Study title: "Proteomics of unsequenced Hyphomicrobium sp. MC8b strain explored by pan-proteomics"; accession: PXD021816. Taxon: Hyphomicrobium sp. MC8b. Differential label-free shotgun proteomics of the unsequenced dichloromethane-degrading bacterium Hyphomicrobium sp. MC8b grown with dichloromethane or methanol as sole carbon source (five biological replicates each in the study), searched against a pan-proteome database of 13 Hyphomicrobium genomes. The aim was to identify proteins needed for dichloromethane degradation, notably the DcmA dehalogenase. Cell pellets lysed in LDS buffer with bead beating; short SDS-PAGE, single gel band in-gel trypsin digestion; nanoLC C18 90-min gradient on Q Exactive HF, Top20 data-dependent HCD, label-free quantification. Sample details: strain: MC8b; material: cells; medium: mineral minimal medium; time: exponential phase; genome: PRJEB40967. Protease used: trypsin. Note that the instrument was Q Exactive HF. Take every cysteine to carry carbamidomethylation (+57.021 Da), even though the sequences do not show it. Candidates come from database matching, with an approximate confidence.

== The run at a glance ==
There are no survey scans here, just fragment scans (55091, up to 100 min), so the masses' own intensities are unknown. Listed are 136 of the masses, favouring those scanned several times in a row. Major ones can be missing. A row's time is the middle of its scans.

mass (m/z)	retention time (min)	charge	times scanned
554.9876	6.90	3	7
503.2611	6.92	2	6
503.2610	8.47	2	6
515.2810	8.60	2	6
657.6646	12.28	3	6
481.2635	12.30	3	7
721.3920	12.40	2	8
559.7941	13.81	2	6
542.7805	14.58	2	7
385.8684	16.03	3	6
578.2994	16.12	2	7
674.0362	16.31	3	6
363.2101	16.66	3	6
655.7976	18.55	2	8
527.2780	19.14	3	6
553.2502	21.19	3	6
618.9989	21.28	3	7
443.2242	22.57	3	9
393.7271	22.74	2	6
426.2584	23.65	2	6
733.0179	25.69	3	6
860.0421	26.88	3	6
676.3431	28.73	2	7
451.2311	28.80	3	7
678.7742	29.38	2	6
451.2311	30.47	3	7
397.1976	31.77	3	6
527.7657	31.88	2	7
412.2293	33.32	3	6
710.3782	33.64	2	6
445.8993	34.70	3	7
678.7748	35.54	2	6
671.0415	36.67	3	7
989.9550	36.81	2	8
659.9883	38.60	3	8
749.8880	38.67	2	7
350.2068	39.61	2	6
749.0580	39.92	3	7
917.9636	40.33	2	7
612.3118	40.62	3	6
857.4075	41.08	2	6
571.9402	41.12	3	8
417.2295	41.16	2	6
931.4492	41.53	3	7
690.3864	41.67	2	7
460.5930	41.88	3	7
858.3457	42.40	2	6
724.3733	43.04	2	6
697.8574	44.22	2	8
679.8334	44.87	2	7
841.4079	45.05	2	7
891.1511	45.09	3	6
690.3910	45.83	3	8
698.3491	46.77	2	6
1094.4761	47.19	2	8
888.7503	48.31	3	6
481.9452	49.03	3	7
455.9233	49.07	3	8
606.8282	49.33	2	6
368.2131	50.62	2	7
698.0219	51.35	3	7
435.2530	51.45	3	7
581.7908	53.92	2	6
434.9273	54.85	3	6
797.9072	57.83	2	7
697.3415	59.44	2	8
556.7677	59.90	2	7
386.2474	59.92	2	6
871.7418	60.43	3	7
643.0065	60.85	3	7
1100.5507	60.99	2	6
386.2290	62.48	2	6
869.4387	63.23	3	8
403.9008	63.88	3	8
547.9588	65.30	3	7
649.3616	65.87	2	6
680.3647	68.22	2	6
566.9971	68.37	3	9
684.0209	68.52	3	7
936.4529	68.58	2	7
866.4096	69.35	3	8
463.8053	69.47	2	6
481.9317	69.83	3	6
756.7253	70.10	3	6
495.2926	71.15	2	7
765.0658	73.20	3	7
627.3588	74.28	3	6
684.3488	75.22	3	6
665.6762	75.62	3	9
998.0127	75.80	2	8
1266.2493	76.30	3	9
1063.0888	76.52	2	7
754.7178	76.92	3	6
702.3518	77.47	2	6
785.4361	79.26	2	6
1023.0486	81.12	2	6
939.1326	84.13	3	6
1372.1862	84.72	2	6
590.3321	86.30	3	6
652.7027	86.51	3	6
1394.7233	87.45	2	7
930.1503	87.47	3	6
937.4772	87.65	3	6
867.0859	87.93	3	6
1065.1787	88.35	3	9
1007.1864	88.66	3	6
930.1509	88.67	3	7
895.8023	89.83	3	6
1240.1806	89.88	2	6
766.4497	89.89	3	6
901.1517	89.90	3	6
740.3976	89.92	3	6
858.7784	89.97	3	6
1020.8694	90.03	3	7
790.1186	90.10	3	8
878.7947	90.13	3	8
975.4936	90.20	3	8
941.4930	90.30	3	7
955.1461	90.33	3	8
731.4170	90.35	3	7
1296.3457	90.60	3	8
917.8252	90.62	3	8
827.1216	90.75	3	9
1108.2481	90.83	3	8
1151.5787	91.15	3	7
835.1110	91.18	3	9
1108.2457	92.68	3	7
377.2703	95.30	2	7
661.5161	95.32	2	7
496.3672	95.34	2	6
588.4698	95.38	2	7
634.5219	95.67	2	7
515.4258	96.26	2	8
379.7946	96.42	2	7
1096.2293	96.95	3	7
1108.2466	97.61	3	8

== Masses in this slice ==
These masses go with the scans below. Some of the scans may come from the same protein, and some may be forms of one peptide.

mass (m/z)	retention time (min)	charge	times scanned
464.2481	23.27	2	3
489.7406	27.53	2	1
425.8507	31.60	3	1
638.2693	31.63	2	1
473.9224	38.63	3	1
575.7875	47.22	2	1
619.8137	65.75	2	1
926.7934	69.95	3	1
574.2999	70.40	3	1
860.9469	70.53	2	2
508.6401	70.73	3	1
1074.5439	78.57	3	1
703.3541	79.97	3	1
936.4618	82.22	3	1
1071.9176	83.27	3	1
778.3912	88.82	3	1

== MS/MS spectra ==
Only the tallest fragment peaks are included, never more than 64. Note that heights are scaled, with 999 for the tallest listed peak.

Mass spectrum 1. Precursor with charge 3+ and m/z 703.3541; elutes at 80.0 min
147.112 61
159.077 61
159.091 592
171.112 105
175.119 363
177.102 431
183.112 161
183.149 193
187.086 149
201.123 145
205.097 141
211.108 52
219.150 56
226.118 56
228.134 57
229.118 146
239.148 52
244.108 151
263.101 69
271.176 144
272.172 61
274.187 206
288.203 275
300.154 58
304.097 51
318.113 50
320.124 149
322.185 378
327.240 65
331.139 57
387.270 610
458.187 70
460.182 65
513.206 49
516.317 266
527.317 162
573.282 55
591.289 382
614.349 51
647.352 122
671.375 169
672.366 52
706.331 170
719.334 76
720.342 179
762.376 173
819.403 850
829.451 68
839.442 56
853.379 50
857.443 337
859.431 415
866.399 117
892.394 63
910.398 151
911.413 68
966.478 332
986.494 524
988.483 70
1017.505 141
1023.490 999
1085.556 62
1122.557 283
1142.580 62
Top candidate: KAVE[Methyl]TAGWEVGFDGMEVRL
Conf.: moderate
Close rivals: K[Methyl]AVETAGWEVGFDGMEVRL - very low
Too few site-determining ions to place the modification firmly.
Ions assigned, assuming the first:
| m/z | ion |
|---|---|
| 159.091 | Imm-W |
| 171.112 | int. AV |
| 177.102 | int. GF-CO |
| 183.112 | b2-NH3 |
| 201.123 | int. EV-CO |
| 205.097 | int. GF |
| 211.108 | int. EV-H2O |
| 229.118 | int. EV |
| 244.108 | int. GW |
| 263.101 | int. FD |
| 271.176 | y2-NH3 |
| 288.203 | y2 |
| 304.097 | int. DGM |
| 318.113 | int. GME |
| 320.124 | int. GFD |
| 387.270 | y3 |
| 516.317 | y4 |
| 614.349 | b6 |
| 647.352 | y5 |
| 671.375 | b7 |
| 719.334 | y12^2+ |
| 819.403 | y7 |
| 829.451 | a8 |
| 839.442 | b8-H2O |
| 857.443 | b8 |
| 966.478 | y8 |
| 986.494 | b9 |
| 1023.490 | y9 |
| 1085.556 | b10 |
| 1122.557 | y10 |
| 1142.580 | b11 |

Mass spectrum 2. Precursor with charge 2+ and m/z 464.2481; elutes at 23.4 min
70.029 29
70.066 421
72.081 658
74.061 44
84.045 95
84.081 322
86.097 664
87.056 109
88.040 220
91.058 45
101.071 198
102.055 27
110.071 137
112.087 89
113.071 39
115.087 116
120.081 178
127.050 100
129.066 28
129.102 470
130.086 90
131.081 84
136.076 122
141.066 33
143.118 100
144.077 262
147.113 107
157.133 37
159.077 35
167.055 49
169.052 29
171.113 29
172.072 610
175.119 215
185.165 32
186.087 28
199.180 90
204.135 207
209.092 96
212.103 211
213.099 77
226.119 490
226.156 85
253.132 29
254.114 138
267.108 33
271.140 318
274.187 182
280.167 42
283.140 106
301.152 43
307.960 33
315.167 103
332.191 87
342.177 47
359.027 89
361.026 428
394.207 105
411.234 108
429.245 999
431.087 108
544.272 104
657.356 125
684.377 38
Top candidate: NGVLDPQGK
Conf.: very high
Source protein: Phosphoribosylformylglycinamidine synthase subunit PurS (purS, A0A1I7N3R0, Hyphomicrobium facile)
Ions assigned:
| m/z | ion |
|---|---|
| 70.066 | Imm-P |
| 72.081 | Imm-V |
| 84.045 | Imm-Q-NH3 |
| 84.081 | Imm-K-NH3 |
| 86.097 | Imm-L/I |
| 87.056 | a1 |
| 88.040 | Imm-D |
| 101.071 | Imm-Q |
| 129.102 | y1-H2O |
| 130.086 | y1-NH3 |
| 144.077 | a2 |
| 147.113 | y1 |
| 172.072 | b2 |
| 186.087 | int. QG |
| 204.135 | y2 |
| 226.119 | int. PQ |
| 253.132 | b3-H2O |
| 254.114 | b3-NH3 |
| 271.140 | b3 |
| 283.140 | int. PQG |
| 315.167 | y3-NH3 |
| 332.191 | y3 |
| 411.234 | y4-H2O |
| 429.245 | y4 |
| 544.272 | y5 |
| 657.356 | y6 |

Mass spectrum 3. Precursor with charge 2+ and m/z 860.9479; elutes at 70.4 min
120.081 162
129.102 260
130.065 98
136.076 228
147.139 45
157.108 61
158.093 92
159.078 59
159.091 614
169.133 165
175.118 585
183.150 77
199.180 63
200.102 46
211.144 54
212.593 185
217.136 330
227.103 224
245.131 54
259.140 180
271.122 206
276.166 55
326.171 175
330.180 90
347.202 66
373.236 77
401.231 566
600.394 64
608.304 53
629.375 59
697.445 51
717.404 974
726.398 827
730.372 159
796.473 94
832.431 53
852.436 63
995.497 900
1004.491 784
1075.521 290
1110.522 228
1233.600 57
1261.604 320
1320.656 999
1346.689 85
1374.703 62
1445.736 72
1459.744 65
Top candidate: unknown

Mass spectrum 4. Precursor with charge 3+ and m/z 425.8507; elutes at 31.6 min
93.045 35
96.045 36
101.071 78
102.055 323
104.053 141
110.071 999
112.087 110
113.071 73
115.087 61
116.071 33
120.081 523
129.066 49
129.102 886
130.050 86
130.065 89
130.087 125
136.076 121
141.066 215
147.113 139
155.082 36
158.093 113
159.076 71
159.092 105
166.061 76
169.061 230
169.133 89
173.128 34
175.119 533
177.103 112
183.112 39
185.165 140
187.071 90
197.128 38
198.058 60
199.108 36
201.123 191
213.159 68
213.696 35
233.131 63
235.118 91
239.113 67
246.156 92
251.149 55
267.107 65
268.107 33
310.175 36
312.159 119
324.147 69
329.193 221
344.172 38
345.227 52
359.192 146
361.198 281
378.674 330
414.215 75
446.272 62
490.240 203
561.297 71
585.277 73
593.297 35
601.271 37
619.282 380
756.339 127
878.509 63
Top candidate: EGEGFHEEWR
Conf.: very high
Source protein: Uncharacterized conserved protein, Alpha-E superfamily (SAMN04488557_3097, A0A1I7NRL4, Hyphomicrobium facile)
Ions assigned:
| m/z | ion |
|---|---|
| 102.055 | a1 |
| 110.071 | Imm-H |
| 112.087 | Imm-R-NH3 |
| 120.081 | Imm-F |
| 158.093 | y1-NH3 |
| 159.076 | a2 |
| 159.092 | Imm-W |
| 169.061 | b2-H2O |
| 175.119 | y1 |
| 187.071 | b2 |
| 239.113 | int. HE-CO |
| 267.107 | int. HE |
| 344.172 | y2-NH3 |
| 361.198 | y2 |
| 378.674 | y5^2+ |
| 490.240 | y3 |
| 601.271 | y4-H2O |
| 619.282 | y4 |
| 756.339 | y5 |

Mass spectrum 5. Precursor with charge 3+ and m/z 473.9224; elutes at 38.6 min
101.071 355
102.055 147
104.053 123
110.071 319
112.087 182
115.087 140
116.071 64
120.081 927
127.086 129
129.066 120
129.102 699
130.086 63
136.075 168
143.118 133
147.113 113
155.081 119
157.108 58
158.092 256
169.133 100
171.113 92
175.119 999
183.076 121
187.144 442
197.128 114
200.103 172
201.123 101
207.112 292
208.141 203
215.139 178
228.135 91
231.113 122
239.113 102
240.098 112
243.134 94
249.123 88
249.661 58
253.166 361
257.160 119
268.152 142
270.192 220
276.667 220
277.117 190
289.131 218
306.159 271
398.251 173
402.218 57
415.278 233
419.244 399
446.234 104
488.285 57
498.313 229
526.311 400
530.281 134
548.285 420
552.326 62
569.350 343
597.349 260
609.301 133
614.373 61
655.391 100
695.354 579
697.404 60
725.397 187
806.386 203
Top candidate: LRQQAQFELMR
Conf.: very high
Source protein: Spermidine/putrescine import ATP-binding protein PotA (potA, N0B6Z1, Hyphomicrobium denitrificans)
Ions assigned:
| m/z | ion |
|---|---|
| 101.071 | Imm-Q |
| 102.055 | Imm-E |
| 104.053 | Imm-M |
| 112.087 | Imm-R-NH3 |
| 120.081 | Imm-F |
| 127.086 | b2-NH3^2+ |
| 157.108 | y1-H2O |
| 158.092 | y1-NH3 |
| 175.119 | y1 |
| 200.103 | int. QA |
| 215.139 | int. EL-CO |
| 243.134 | int. EL |
| 249.123 | int. FE-CO |
| 253.166 | b2-NH3 |
| 270.192 | b2 |
| 277.117 | int. FE |
| 289.131 | y2-NH3 |
| 306.159 | y2 |
| 398.251 | b3 |
| 402.218 | y3-NH3 |
| 419.244 | y3 |
| 498.313 | a4 |
| 526.311 | b4 |
| 530.281 | y4-H2O |
| 548.285 | y4 |
| 569.350 | a5 |
| 597.349 | b5 |
| 695.354 | y5 |
| 725.397 | b6 |
| 806.386 | y6-NH3 |

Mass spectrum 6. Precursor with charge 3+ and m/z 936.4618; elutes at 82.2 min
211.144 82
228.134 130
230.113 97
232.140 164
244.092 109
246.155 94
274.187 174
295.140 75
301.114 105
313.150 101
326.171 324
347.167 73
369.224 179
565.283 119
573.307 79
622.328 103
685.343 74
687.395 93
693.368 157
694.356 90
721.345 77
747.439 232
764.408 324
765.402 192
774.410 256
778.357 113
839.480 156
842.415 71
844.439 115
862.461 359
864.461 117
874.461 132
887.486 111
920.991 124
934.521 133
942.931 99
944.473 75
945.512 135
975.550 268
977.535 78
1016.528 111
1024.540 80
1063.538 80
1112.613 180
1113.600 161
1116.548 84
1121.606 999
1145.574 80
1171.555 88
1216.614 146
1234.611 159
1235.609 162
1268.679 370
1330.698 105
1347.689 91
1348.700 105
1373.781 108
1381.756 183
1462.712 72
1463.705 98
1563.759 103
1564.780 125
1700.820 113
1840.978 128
Top candidate: GATPLDFAYAVHTDVGNEAIAAYINGR via the M+1 peak
Conf.: high
Close rivals: GATPLDFAYAVHTDVGN[Deamidated]EAIAAYINGR - very low
The 1 Da shift has two readings: isotope or deamidation.
Ions assigned, assuming the first:
| m/z | ion |
|---|---|
| 230.113 | b3 |
| 232.140 | y2 |
| 622.328 | y5 |
| 693.368 | y6 |
| 721.345 | b14-H2O^2+ |
| 764.408 | y7 |
| 842.415 | y16-NH3^2+ |
| 1330.698 | y13-NH3 |
| 1347.689 | y13 |
| 1348.700 | y13 13C |
| 1462.712 | y14 |
| 1463.705 | y14 13C |
| 1563.759 | y15 |
| 1700.820 | y16 |

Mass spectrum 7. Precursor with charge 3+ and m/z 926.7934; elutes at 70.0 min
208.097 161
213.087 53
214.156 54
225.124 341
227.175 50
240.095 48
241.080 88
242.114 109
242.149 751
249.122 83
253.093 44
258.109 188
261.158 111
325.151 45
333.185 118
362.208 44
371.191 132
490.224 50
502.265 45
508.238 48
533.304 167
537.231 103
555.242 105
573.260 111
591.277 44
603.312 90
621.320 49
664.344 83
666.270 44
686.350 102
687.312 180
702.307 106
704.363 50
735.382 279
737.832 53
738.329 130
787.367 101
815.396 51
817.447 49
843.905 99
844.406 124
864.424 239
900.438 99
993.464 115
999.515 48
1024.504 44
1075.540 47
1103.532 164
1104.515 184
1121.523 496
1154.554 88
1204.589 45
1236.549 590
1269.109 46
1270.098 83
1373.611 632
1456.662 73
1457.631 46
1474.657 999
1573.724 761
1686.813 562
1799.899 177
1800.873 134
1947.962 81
Top candidate: IQETTGTTFIIVTHDQEEAMTVASR
Conf.: very high
Source protein: Spermidine/putrescine import ATP-binding protein PotA (potA, N0B6Z1, Hyphomicrobium denitrificans)
Ions assigned:
| m/z | ion |
|---|---|
| 214.156 | a2 |
| 225.124 | b2-NH3 |
| 227.175 | int. II |
| 240.095 | int. QE-H2O |
| 242.149 | b2 |
| 249.122 | int. TF |
| 253.093 | int. HD |
| 258.109 | int. QE |
| 261.158 | int. FI |
| 333.185 | y3 |
| 362.208 | int. TFI |
| 371.191 | b3 |
| 533.304 | y5 |
| 664.344 | y6 |
| 687.312 | y12^2+ |
| 735.382 | y7 |
| 737.832 | y13^2+ |
| 787.367 | y14^2+ |
| 843.905 | y15^2+ |
| 844.406 | y15^2+ 13C |
| 864.424 | y8 |
| 993.464 | y9 |
| 1024.504 | y18^2+ |
| 1075.540 | b10-NH3 |
| 1103.532 | y20^2+ |
| 1121.523 | y10 |
| 1204.589 | y22^2+ |
| 1236.549 | y11 |
| 1269.109 | y23^2+ |
| 1373.611 | y12 |
| 1456.662 | y13-H2O |
| 1457.631 | y13-NH3 |
| 1474.657 | y13 |
| 1573.724 | y14 |
| 1686.813 | y15 |
| 1799.899 | y16 |

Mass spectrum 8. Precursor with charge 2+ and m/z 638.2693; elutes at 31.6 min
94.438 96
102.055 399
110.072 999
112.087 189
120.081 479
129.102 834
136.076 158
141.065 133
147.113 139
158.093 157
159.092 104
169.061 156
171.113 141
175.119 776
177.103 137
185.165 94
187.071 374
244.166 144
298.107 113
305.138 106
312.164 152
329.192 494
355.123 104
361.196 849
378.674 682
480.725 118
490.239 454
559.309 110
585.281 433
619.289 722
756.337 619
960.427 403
The same neutral mass as scan 4, at another charge and at about the same time. Recurring here: that scan's b2, y1, y2, y3, y4, y5 and y5^2+.
Top candidate: EGEGFHEEWR
Conf.: high
Source protein: Uncharacterized conserved protein, Alpha-E superfamily (SAMN04488557_3097, A0A1I7NRL4, Hyphomicrobium facile)
Ions assigned:
| m/z | ion |
|---|---|
| 102.055 | a1 |
| 110.072 | Imm-H |
| 112.087 | Imm-R-NH3 |
| 120.081 | Imm-F |
| 158.093 | y1-NH3 |
| 159.092 | Imm-W |
| 169.061 | b2-H2O |
| 175.119 | y1 |
| 187.071 | b2 |
| 298.107 | b3-H2O |
| 355.123 | b4-H2O |
| 361.196 | y2 |
| 378.674 | y5^2+ |
| 480.725 | y7^2+ |
| 490.239 | y3 |
| 619.289 | y4 |
| 756.337 | y5 |
| 960.427 | y7 |

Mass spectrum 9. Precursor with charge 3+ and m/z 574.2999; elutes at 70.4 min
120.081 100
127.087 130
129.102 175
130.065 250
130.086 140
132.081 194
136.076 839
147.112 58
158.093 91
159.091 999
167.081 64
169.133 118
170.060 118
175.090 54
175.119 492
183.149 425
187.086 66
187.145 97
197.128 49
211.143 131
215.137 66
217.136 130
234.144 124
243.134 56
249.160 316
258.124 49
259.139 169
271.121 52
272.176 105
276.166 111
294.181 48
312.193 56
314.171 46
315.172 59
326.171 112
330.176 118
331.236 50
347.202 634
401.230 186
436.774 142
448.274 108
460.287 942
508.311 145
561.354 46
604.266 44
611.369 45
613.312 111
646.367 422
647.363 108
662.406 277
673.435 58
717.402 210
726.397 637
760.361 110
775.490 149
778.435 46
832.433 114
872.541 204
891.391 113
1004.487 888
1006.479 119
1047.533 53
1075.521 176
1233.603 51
Top candidate: no reliable match

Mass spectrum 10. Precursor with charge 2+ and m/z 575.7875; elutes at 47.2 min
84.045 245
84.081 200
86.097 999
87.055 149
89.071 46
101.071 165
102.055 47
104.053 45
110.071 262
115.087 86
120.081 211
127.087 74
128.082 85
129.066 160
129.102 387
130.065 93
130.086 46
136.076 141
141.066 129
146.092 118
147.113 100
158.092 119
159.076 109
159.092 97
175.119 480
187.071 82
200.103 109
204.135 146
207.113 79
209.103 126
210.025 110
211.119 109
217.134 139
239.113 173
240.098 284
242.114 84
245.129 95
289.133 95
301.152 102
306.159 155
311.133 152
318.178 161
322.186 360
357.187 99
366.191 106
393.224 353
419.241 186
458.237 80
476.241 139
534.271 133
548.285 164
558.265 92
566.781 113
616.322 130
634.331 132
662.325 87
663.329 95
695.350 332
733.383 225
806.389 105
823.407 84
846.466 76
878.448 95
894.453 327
Relative to scan 5, the neutral mass is about 269.18 Da lighter. Recurring here: scan 5's y1, y2, y3, y4 and y5.
Top candidate: QQAQFELMR
Conf.: very high
Source protein: Spermidine/putrescine import ATP-binding protein PotA (potA, N0B6Z1, Hyphomicrobium denitrificans)
Ions assigned:
| m/z | ion |
|---|---|
| 84.045 | Imm-E-H2O |
| 86.097 | Imm-L/I |
| 101.071 | a1 |
| 102.055 | Imm-E |
| 104.053 | Imm-M |
| 120.081 | Imm-F |
| 158.092 | y1-NH3 |
| 175.119 | y1 |
| 200.103 | int. QA |
| 217.134 | int. LM-CO |
| 239.113 | b2-H2O |
| 240.098 | b2-NH3 |
| 245.129 | int. LM |
| 289.133 | y2-NH3 |
| 306.159 | y2 |
| 311.133 | b3-NH3 |
| 419.241 | y3 |
| 548.285 | y4 |
| 566.781 | prec-H2O^2+ |
| 695.350 | y5 |
| 806.389 | y6-NH3 |
| 823.407 | y6 |
| 894.453 | y7 |

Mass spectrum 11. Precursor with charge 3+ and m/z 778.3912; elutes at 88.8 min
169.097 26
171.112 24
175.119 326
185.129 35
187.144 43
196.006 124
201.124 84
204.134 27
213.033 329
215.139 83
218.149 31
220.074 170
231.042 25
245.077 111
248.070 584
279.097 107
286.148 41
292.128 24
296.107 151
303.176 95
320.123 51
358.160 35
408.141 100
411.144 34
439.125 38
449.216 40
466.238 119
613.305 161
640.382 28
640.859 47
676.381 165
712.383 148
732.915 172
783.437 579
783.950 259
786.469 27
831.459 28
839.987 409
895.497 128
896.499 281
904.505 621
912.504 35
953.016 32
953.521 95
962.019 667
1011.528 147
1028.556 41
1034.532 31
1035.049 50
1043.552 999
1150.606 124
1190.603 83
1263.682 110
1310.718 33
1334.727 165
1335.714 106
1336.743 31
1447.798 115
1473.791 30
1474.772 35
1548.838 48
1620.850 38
Top candidate: SCYDELTAALRD[Methyl]LAVFYGVR
Conf.: very low
Close rivals: SCYDELTAALR[Methyl]DLAVFYGVR - very low
Too few site-determining ions to place the modification firmly.
Source protein: Uncharacterized conserved protein, Alpha-E superfamily (SAMN04488557_3097, A0A1I7NRL4, Hyphomicrobium facile), if the peptide is right
Ions assigned, assuming the first:
| m/z | ion |
|---|---|
| 171.112 | int. AV |
| 175.119 | y1 |
| 185.129 | int. AL |
| 187.144 | int. LT-CO |
| 215.139 | int. LT |
| 220.074 | a2 |
| 245.077 | int. DE |
| 248.070 | b2 |
| 279.097 | int. YD |
| 358.160 | int. DEL |
| 408.141 | int. YDE |
| 439.125 | int. CYD |
| 732.915 | y13^2+ |
| 783.437 | y14^2+ |
| 839.987 | y15^2+ |
| 895.497 | y16-H2O^2+ |
| 904.505 | y16^2+ |
| 953.016 | y17-H2O^2+ |
| 962.019 | y17^2+ |
| 1043.552 | y18^2+ |
| 1447.798 | y13-NH3 |
| 1548.838 | y14-NH3 |

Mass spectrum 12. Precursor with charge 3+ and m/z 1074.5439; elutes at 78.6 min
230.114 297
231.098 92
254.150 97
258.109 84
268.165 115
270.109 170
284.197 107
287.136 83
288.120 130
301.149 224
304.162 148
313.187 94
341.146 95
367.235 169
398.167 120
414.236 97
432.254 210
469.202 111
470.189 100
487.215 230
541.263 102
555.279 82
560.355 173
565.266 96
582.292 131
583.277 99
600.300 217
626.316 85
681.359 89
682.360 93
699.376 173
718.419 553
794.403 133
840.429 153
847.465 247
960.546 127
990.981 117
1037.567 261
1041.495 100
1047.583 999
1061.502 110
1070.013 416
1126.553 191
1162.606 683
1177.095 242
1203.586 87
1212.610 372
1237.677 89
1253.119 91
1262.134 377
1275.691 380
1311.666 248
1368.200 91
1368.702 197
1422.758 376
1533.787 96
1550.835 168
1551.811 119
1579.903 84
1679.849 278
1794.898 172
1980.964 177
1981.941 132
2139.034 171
Top candidate: GETQALVVATLGTGEDEQFIDSLEGTKKER
Conf.: very high
Ions assigned:
| m/z | ion |
|---|---|
| 230.114 | int. TQ |
| 231.098 | int. ET |
| 258.109 | int. EQ |
| 270.109 | b3-H2O |
| 284.197 | int. ALV |
| 287.136 | y2-NH3 |
| 288.120 | b3 |
| 301.149 | int. TQA |
| 304.162 | y2 |
| 313.187 | int. QAL |
| 398.167 | b4-H2O |
| 414.236 | int. TQAL |
| 432.254 | y3 |
| 469.202 | b5-H2O |
| 470.189 | b5-NH3 |
| 487.215 | b5 |
| 560.355 | y4 |
| 582.292 | b6-H2O |
| 583.277 | b6-NH3 |
| 600.300 | b6 |
| 681.359 | b7-H2O |
| 699.376 | b7 |
| 718.419 | y6 |
| 840.429 | y14^2+ |
| 847.465 | y7 |
| 960.546 | y8 |
| 990.981 | y17^2+ |
| 1041.495 | y18^2+ |
| 1047.583 | y9 |
| 1061.502 | y19-NH3^2+ |
| 1070.013 | y19^2+ |
| 1126.553 | y20^2+ |
| 1162.606 | y10 |
| 1177.095 | y21^2+ |
| 1203.586 | y22-H2O^2+ |
| 1212.610 | y22^2+ |
| 1253.119 | y23-H2O^2+ |
| 1262.134 | y23^2+ |
| 1275.691 | y11 |
| 1311.666 | y24^2+ |
| 1368.200 | y25^2+ |
| 1368.702 | y25^2+ 13C |
| 1422.758 | y12 |
| 1533.787 | y13-NH3 |
| 1550.835 | y13 |
| 1679.849 | y14 |
| 1794.898 | y15 |
| 1980.964 | y17 |
| 2139.034 | y19 |

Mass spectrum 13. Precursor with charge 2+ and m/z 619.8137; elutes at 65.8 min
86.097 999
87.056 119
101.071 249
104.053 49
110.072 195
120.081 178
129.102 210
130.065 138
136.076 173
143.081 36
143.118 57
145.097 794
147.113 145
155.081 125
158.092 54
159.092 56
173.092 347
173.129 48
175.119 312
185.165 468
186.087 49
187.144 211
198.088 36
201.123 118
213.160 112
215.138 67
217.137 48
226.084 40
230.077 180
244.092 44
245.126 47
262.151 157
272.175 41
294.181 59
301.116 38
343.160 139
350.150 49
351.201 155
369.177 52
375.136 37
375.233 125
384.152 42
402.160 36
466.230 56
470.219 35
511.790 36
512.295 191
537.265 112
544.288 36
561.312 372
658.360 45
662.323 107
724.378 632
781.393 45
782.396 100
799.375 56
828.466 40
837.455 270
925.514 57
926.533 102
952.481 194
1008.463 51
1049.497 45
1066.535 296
Top candidate: TANDLYWLSR
Conf.: very high
Source protein: Uncharacterized conserved protein, Alpha-E superfamily (SAMN04488557_3097, A0A1I7NRL4, Hyphomicrobium facile)
Ions assigned:
| m/z | ion |
|---|---|
| 86.097 | Imm-L/I |
| 87.056 | Imm-N |
| 136.076 | Imm-Y |
| 145.097 | a2 |
| 155.081 | b2-H2O |
| 158.092 | y1-NH3 |
| 159.092 | Imm-W |
| 173.092 | b2 |
| 173.129 | int. LS-CO |
| 175.119 | y1 |
| 186.087 | int. AN |
| 201.123 | int. LS |
| 230.077 | int. ND |
| 245.126 | y2-NH3 |
| 262.151 | y2 |
| 301.116 | int. AND |
| 343.160 | int. NDL |
| 350.150 | int. YW |
| 375.233 | y3 |
| 384.152 | b4-H2O |
| 402.160 | b4 |
| 544.288 | y4-NH3 |
| 561.312 | y4 |
| 724.378 | y5 |
| 837.455 | y6 |
| 952.481 | y7 |
| 1049.497 | y8-NH3 |
| 1066.535 | y8 |

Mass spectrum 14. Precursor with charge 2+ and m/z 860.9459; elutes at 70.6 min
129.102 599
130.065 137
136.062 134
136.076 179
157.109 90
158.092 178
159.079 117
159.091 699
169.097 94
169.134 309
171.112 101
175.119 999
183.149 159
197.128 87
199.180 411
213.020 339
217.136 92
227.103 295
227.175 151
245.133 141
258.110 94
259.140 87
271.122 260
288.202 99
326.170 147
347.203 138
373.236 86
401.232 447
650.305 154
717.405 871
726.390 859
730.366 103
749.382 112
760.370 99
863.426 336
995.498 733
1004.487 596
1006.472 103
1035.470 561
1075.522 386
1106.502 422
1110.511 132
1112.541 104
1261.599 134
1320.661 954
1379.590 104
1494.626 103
Top candidate: no reliable match

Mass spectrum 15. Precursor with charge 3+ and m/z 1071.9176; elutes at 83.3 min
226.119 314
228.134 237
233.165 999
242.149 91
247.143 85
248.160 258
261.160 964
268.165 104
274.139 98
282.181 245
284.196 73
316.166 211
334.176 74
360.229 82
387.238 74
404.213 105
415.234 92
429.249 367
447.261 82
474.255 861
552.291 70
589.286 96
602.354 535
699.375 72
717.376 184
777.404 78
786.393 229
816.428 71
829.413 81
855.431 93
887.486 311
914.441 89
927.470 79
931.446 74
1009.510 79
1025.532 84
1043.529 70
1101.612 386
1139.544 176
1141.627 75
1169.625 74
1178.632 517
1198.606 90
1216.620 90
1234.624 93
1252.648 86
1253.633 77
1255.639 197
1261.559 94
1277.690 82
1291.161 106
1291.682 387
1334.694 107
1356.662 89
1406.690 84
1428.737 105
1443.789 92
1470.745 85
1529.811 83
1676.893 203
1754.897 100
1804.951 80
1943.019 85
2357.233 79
Top candidate: QLVSVSPQQGFLHQFSVLDTLGIDKPETK via the M+2 peak
Conf.: moderate
Source protein: ABC transporter, substrate binding protein, PQQ-dependent alcohol dehydrogenase system (SAMN04488557_3893, A0A1I7NW38, Hyphomicrobium facile), if the peptide is right
Ions assigned:
| m/z | ion |
|---|---|
| 242.149 | b2 |
| 248.160 | y2 |
| 274.139 | int. SVS |
| 284.196 | int. LGI |
| 316.166 | int. FSV-H2O |
| 334.176 | int. FSV |
| 447.261 | int. FSVL |
| 474.255 | y4 |
| 602.354 | y5 |
| 717.376 | y6 |
| 887.486 | y8 |
| 1101.612 | y10 |
| 1291.161 | y23-NH3^2+ |
| 1334.694 | y24-NH3^2+ |

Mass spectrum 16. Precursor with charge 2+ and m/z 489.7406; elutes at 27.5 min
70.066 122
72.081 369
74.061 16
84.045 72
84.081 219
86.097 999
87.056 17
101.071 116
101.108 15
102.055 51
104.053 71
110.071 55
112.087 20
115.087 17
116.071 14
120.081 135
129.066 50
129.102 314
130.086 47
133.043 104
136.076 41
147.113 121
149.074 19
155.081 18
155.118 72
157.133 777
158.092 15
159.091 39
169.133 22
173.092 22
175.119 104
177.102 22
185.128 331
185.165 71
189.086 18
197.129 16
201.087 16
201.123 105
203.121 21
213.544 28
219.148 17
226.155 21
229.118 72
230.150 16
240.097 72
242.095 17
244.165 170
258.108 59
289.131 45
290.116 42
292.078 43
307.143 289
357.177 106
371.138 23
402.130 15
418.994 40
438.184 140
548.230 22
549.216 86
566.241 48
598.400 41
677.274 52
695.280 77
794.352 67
Top candidate: AIVEQMCK
Conf.: very high
Source protein: Phosphoribosylformylglycinamidine synthase subunit PurS (purS, A0A1I7N3R0, Hyphomicrobium facile)
Ions assigned:
| m/z | ion |
|---|---|
| 72.081 | Imm-V |
| 84.045 | Imm-E-H2O |
| 84.081 | Imm-K-NH3 |
| 86.097 | Imm-L/I |
| 101.071 | Imm-Q |
| 101.108 | Imm-K |
| 102.055 | Imm-E |
| 104.053 | Imm-M |
| 129.102 | y1-H2O |
| 130.086 | y1-NH3 |
| 133.043 | Imm-C(cam) |
| 147.113 | y1 |
| 157.133 | a2 |
| 185.128 | b2 |
| 201.123 | int. VE-CO |
| 229.118 | int. VE |
| 240.097 | int. EQ-H2O |
| 258.108 | int. EQ |
| 289.131 | y2-H2O |
| 290.116 | y2-NH3 |
| 292.078 | int. MC |
| 307.143 | y2 |
| 357.177 | int. VEQ |
| 438.184 | y3 |
| 548.230 | y4-H2O |
| 549.216 | y4-NH3 |
| 566.241 | y4 |
| 677.274 | y5-H2O |
| 695.280 | y5 |
| 794.352 | y6 |

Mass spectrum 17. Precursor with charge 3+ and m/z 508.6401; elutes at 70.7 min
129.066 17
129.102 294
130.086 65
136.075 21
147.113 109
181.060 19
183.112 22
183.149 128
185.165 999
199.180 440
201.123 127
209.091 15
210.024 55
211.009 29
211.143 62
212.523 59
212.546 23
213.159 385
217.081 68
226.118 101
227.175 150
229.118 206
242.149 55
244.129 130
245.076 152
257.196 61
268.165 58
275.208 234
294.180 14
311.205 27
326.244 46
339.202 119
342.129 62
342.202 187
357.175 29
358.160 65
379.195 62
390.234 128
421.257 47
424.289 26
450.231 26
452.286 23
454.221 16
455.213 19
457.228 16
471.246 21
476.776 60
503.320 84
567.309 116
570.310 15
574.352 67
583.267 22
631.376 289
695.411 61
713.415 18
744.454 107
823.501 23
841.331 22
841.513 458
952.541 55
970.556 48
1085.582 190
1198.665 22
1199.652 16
Top candidate: IVLLDEPLGALDKK
Conf.: very high
Source protein: Spermidine/putrescine import ATP-binding protein PotA (potA, N0B6Z1, Hyphomicrobium denitrificans)
Ions assigned:
| m/z | ion |
|---|---|
| 129.066 | int. GA |
| 129.102 | y1-H2O |
| 130.086 | y1-NH3 |
| 147.113 | y1 |
| 183.149 | int. PL-CO |
| 185.165 | a2 |
| 199.180 | int. LL-CO |
| 201.123 | int. LD-CO |
| 211.143 | int. PL |
| 213.159 | b2 |
| 217.081 | int. DE-CO |
| 227.175 | int. LL |
| 229.118 | int. LD |
| 242.149 | int. LGA |
| 244.129 | int. DK |
| 245.076 | int. DE |
| 257.196 | y2-H2O |
| 268.165 | int. PLG |
| 275.208 | y2 |
| 326.244 | b3 |
| 339.202 | int. PLGA |
| 342.129 | int. DEP |
| 342.202 | int. LLD |
| 357.175 | int. GALD |
| 358.160 | int. LDE |
| 390.234 | y3 |
| 421.257 | y8^2+ |
| 452.286 | int. PLGAL |
| 455.213 | int. LDEP |
| 471.246 | int. LLDE |
| 476.776 | y9-H2O^2+ |
| 503.320 | y4 |
| 567.309 | int. PLGALD |
| 574.352 | y5 |
| 631.376 | y6 |
| 744.454 | y7 |
| 823.501 | y8-H2O |
| 841.513 | y8 |
| 952.541 | y9-H2O |
| 970.556 | y9 |
| 1085.582 | y10 |
| 1198.665 | y11 |

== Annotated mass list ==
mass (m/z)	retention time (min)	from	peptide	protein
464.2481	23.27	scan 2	NGVLDPQGK	purS
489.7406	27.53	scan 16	AIVEQMCK	purS
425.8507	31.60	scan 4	EGEGFHEEWR	Uncharacterized conserved protein, Alpha-E superfamily (A0A1I7NRL4)
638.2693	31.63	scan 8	EGEGFHEEWR	Uncharacterized conserved protein, Alpha-E superfamily (A0A1I7NRL4)
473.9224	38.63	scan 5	LRQQAQFELMR	potA
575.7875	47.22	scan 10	QQAQFELMR	potA
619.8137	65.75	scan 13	TANDLYWLSR	Uncharacterized conserved protein, Alpha-E superfamily (A0A1I7NRL4)
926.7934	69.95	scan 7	IQETTGTTFIIVTHDQEEAMTVASR	potA
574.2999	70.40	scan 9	unassigned	-
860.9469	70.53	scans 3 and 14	unassigned	-
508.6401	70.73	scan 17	IVLLDEPLGALDKK	potA
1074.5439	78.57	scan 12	GETQALVVATLGTGEDEQFIDSLEGTKKER	-
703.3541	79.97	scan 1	KAVE[Methyl]TAGWEVGFDGMEVRL (site uncertain)	-
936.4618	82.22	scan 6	GATPLDFAYAVHTDVGNEAIAAYINGR via the M+1 peak	-
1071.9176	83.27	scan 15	QLVSVSPQQGFLHQFSVLDTLGIDKPETK via the M+2 peak (uncertain)	ABC transporter, substrate binding protein, PQQ-dependent alcohol dehydrogenase system (A0A1I7NW38), if the peptide is right
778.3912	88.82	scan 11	SCYDELTAALRD[Methyl]LAVFYGVR (only a guess)	Uncharacterized conserved protein, Alpha-E superfamily (A0A1I7NRL4), if the peptide is right

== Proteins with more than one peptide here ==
- Scans 2 and 16: 2 peptides of Phosphoribosylformylglycinamidine synthase subunit PurS (purS, A0A1I7N3R0, Hyphomicrobium facile). These scans cover residues 15-23 and 60-67 of its 83 residues.
- Scans 4, 8 and 13: 2 peptides of Uncharacterized conserved protein, Alpha-E superfamily (SAMN04488557_3097, A0A1I7NRL4, Hyphomicrobium facile). These scans cover residues 5-14 and 38-47 of its 315 residues. Scan 11 may belong here too.
- Scans 5, 7, 10 and 17: 4 peptides of Spermidine/putrescine import ATP-binding protein PotA (potA, N0B6Z1, Hyphomicrobium denitrificans). These scans cover residues 210-259 of its 416 residues.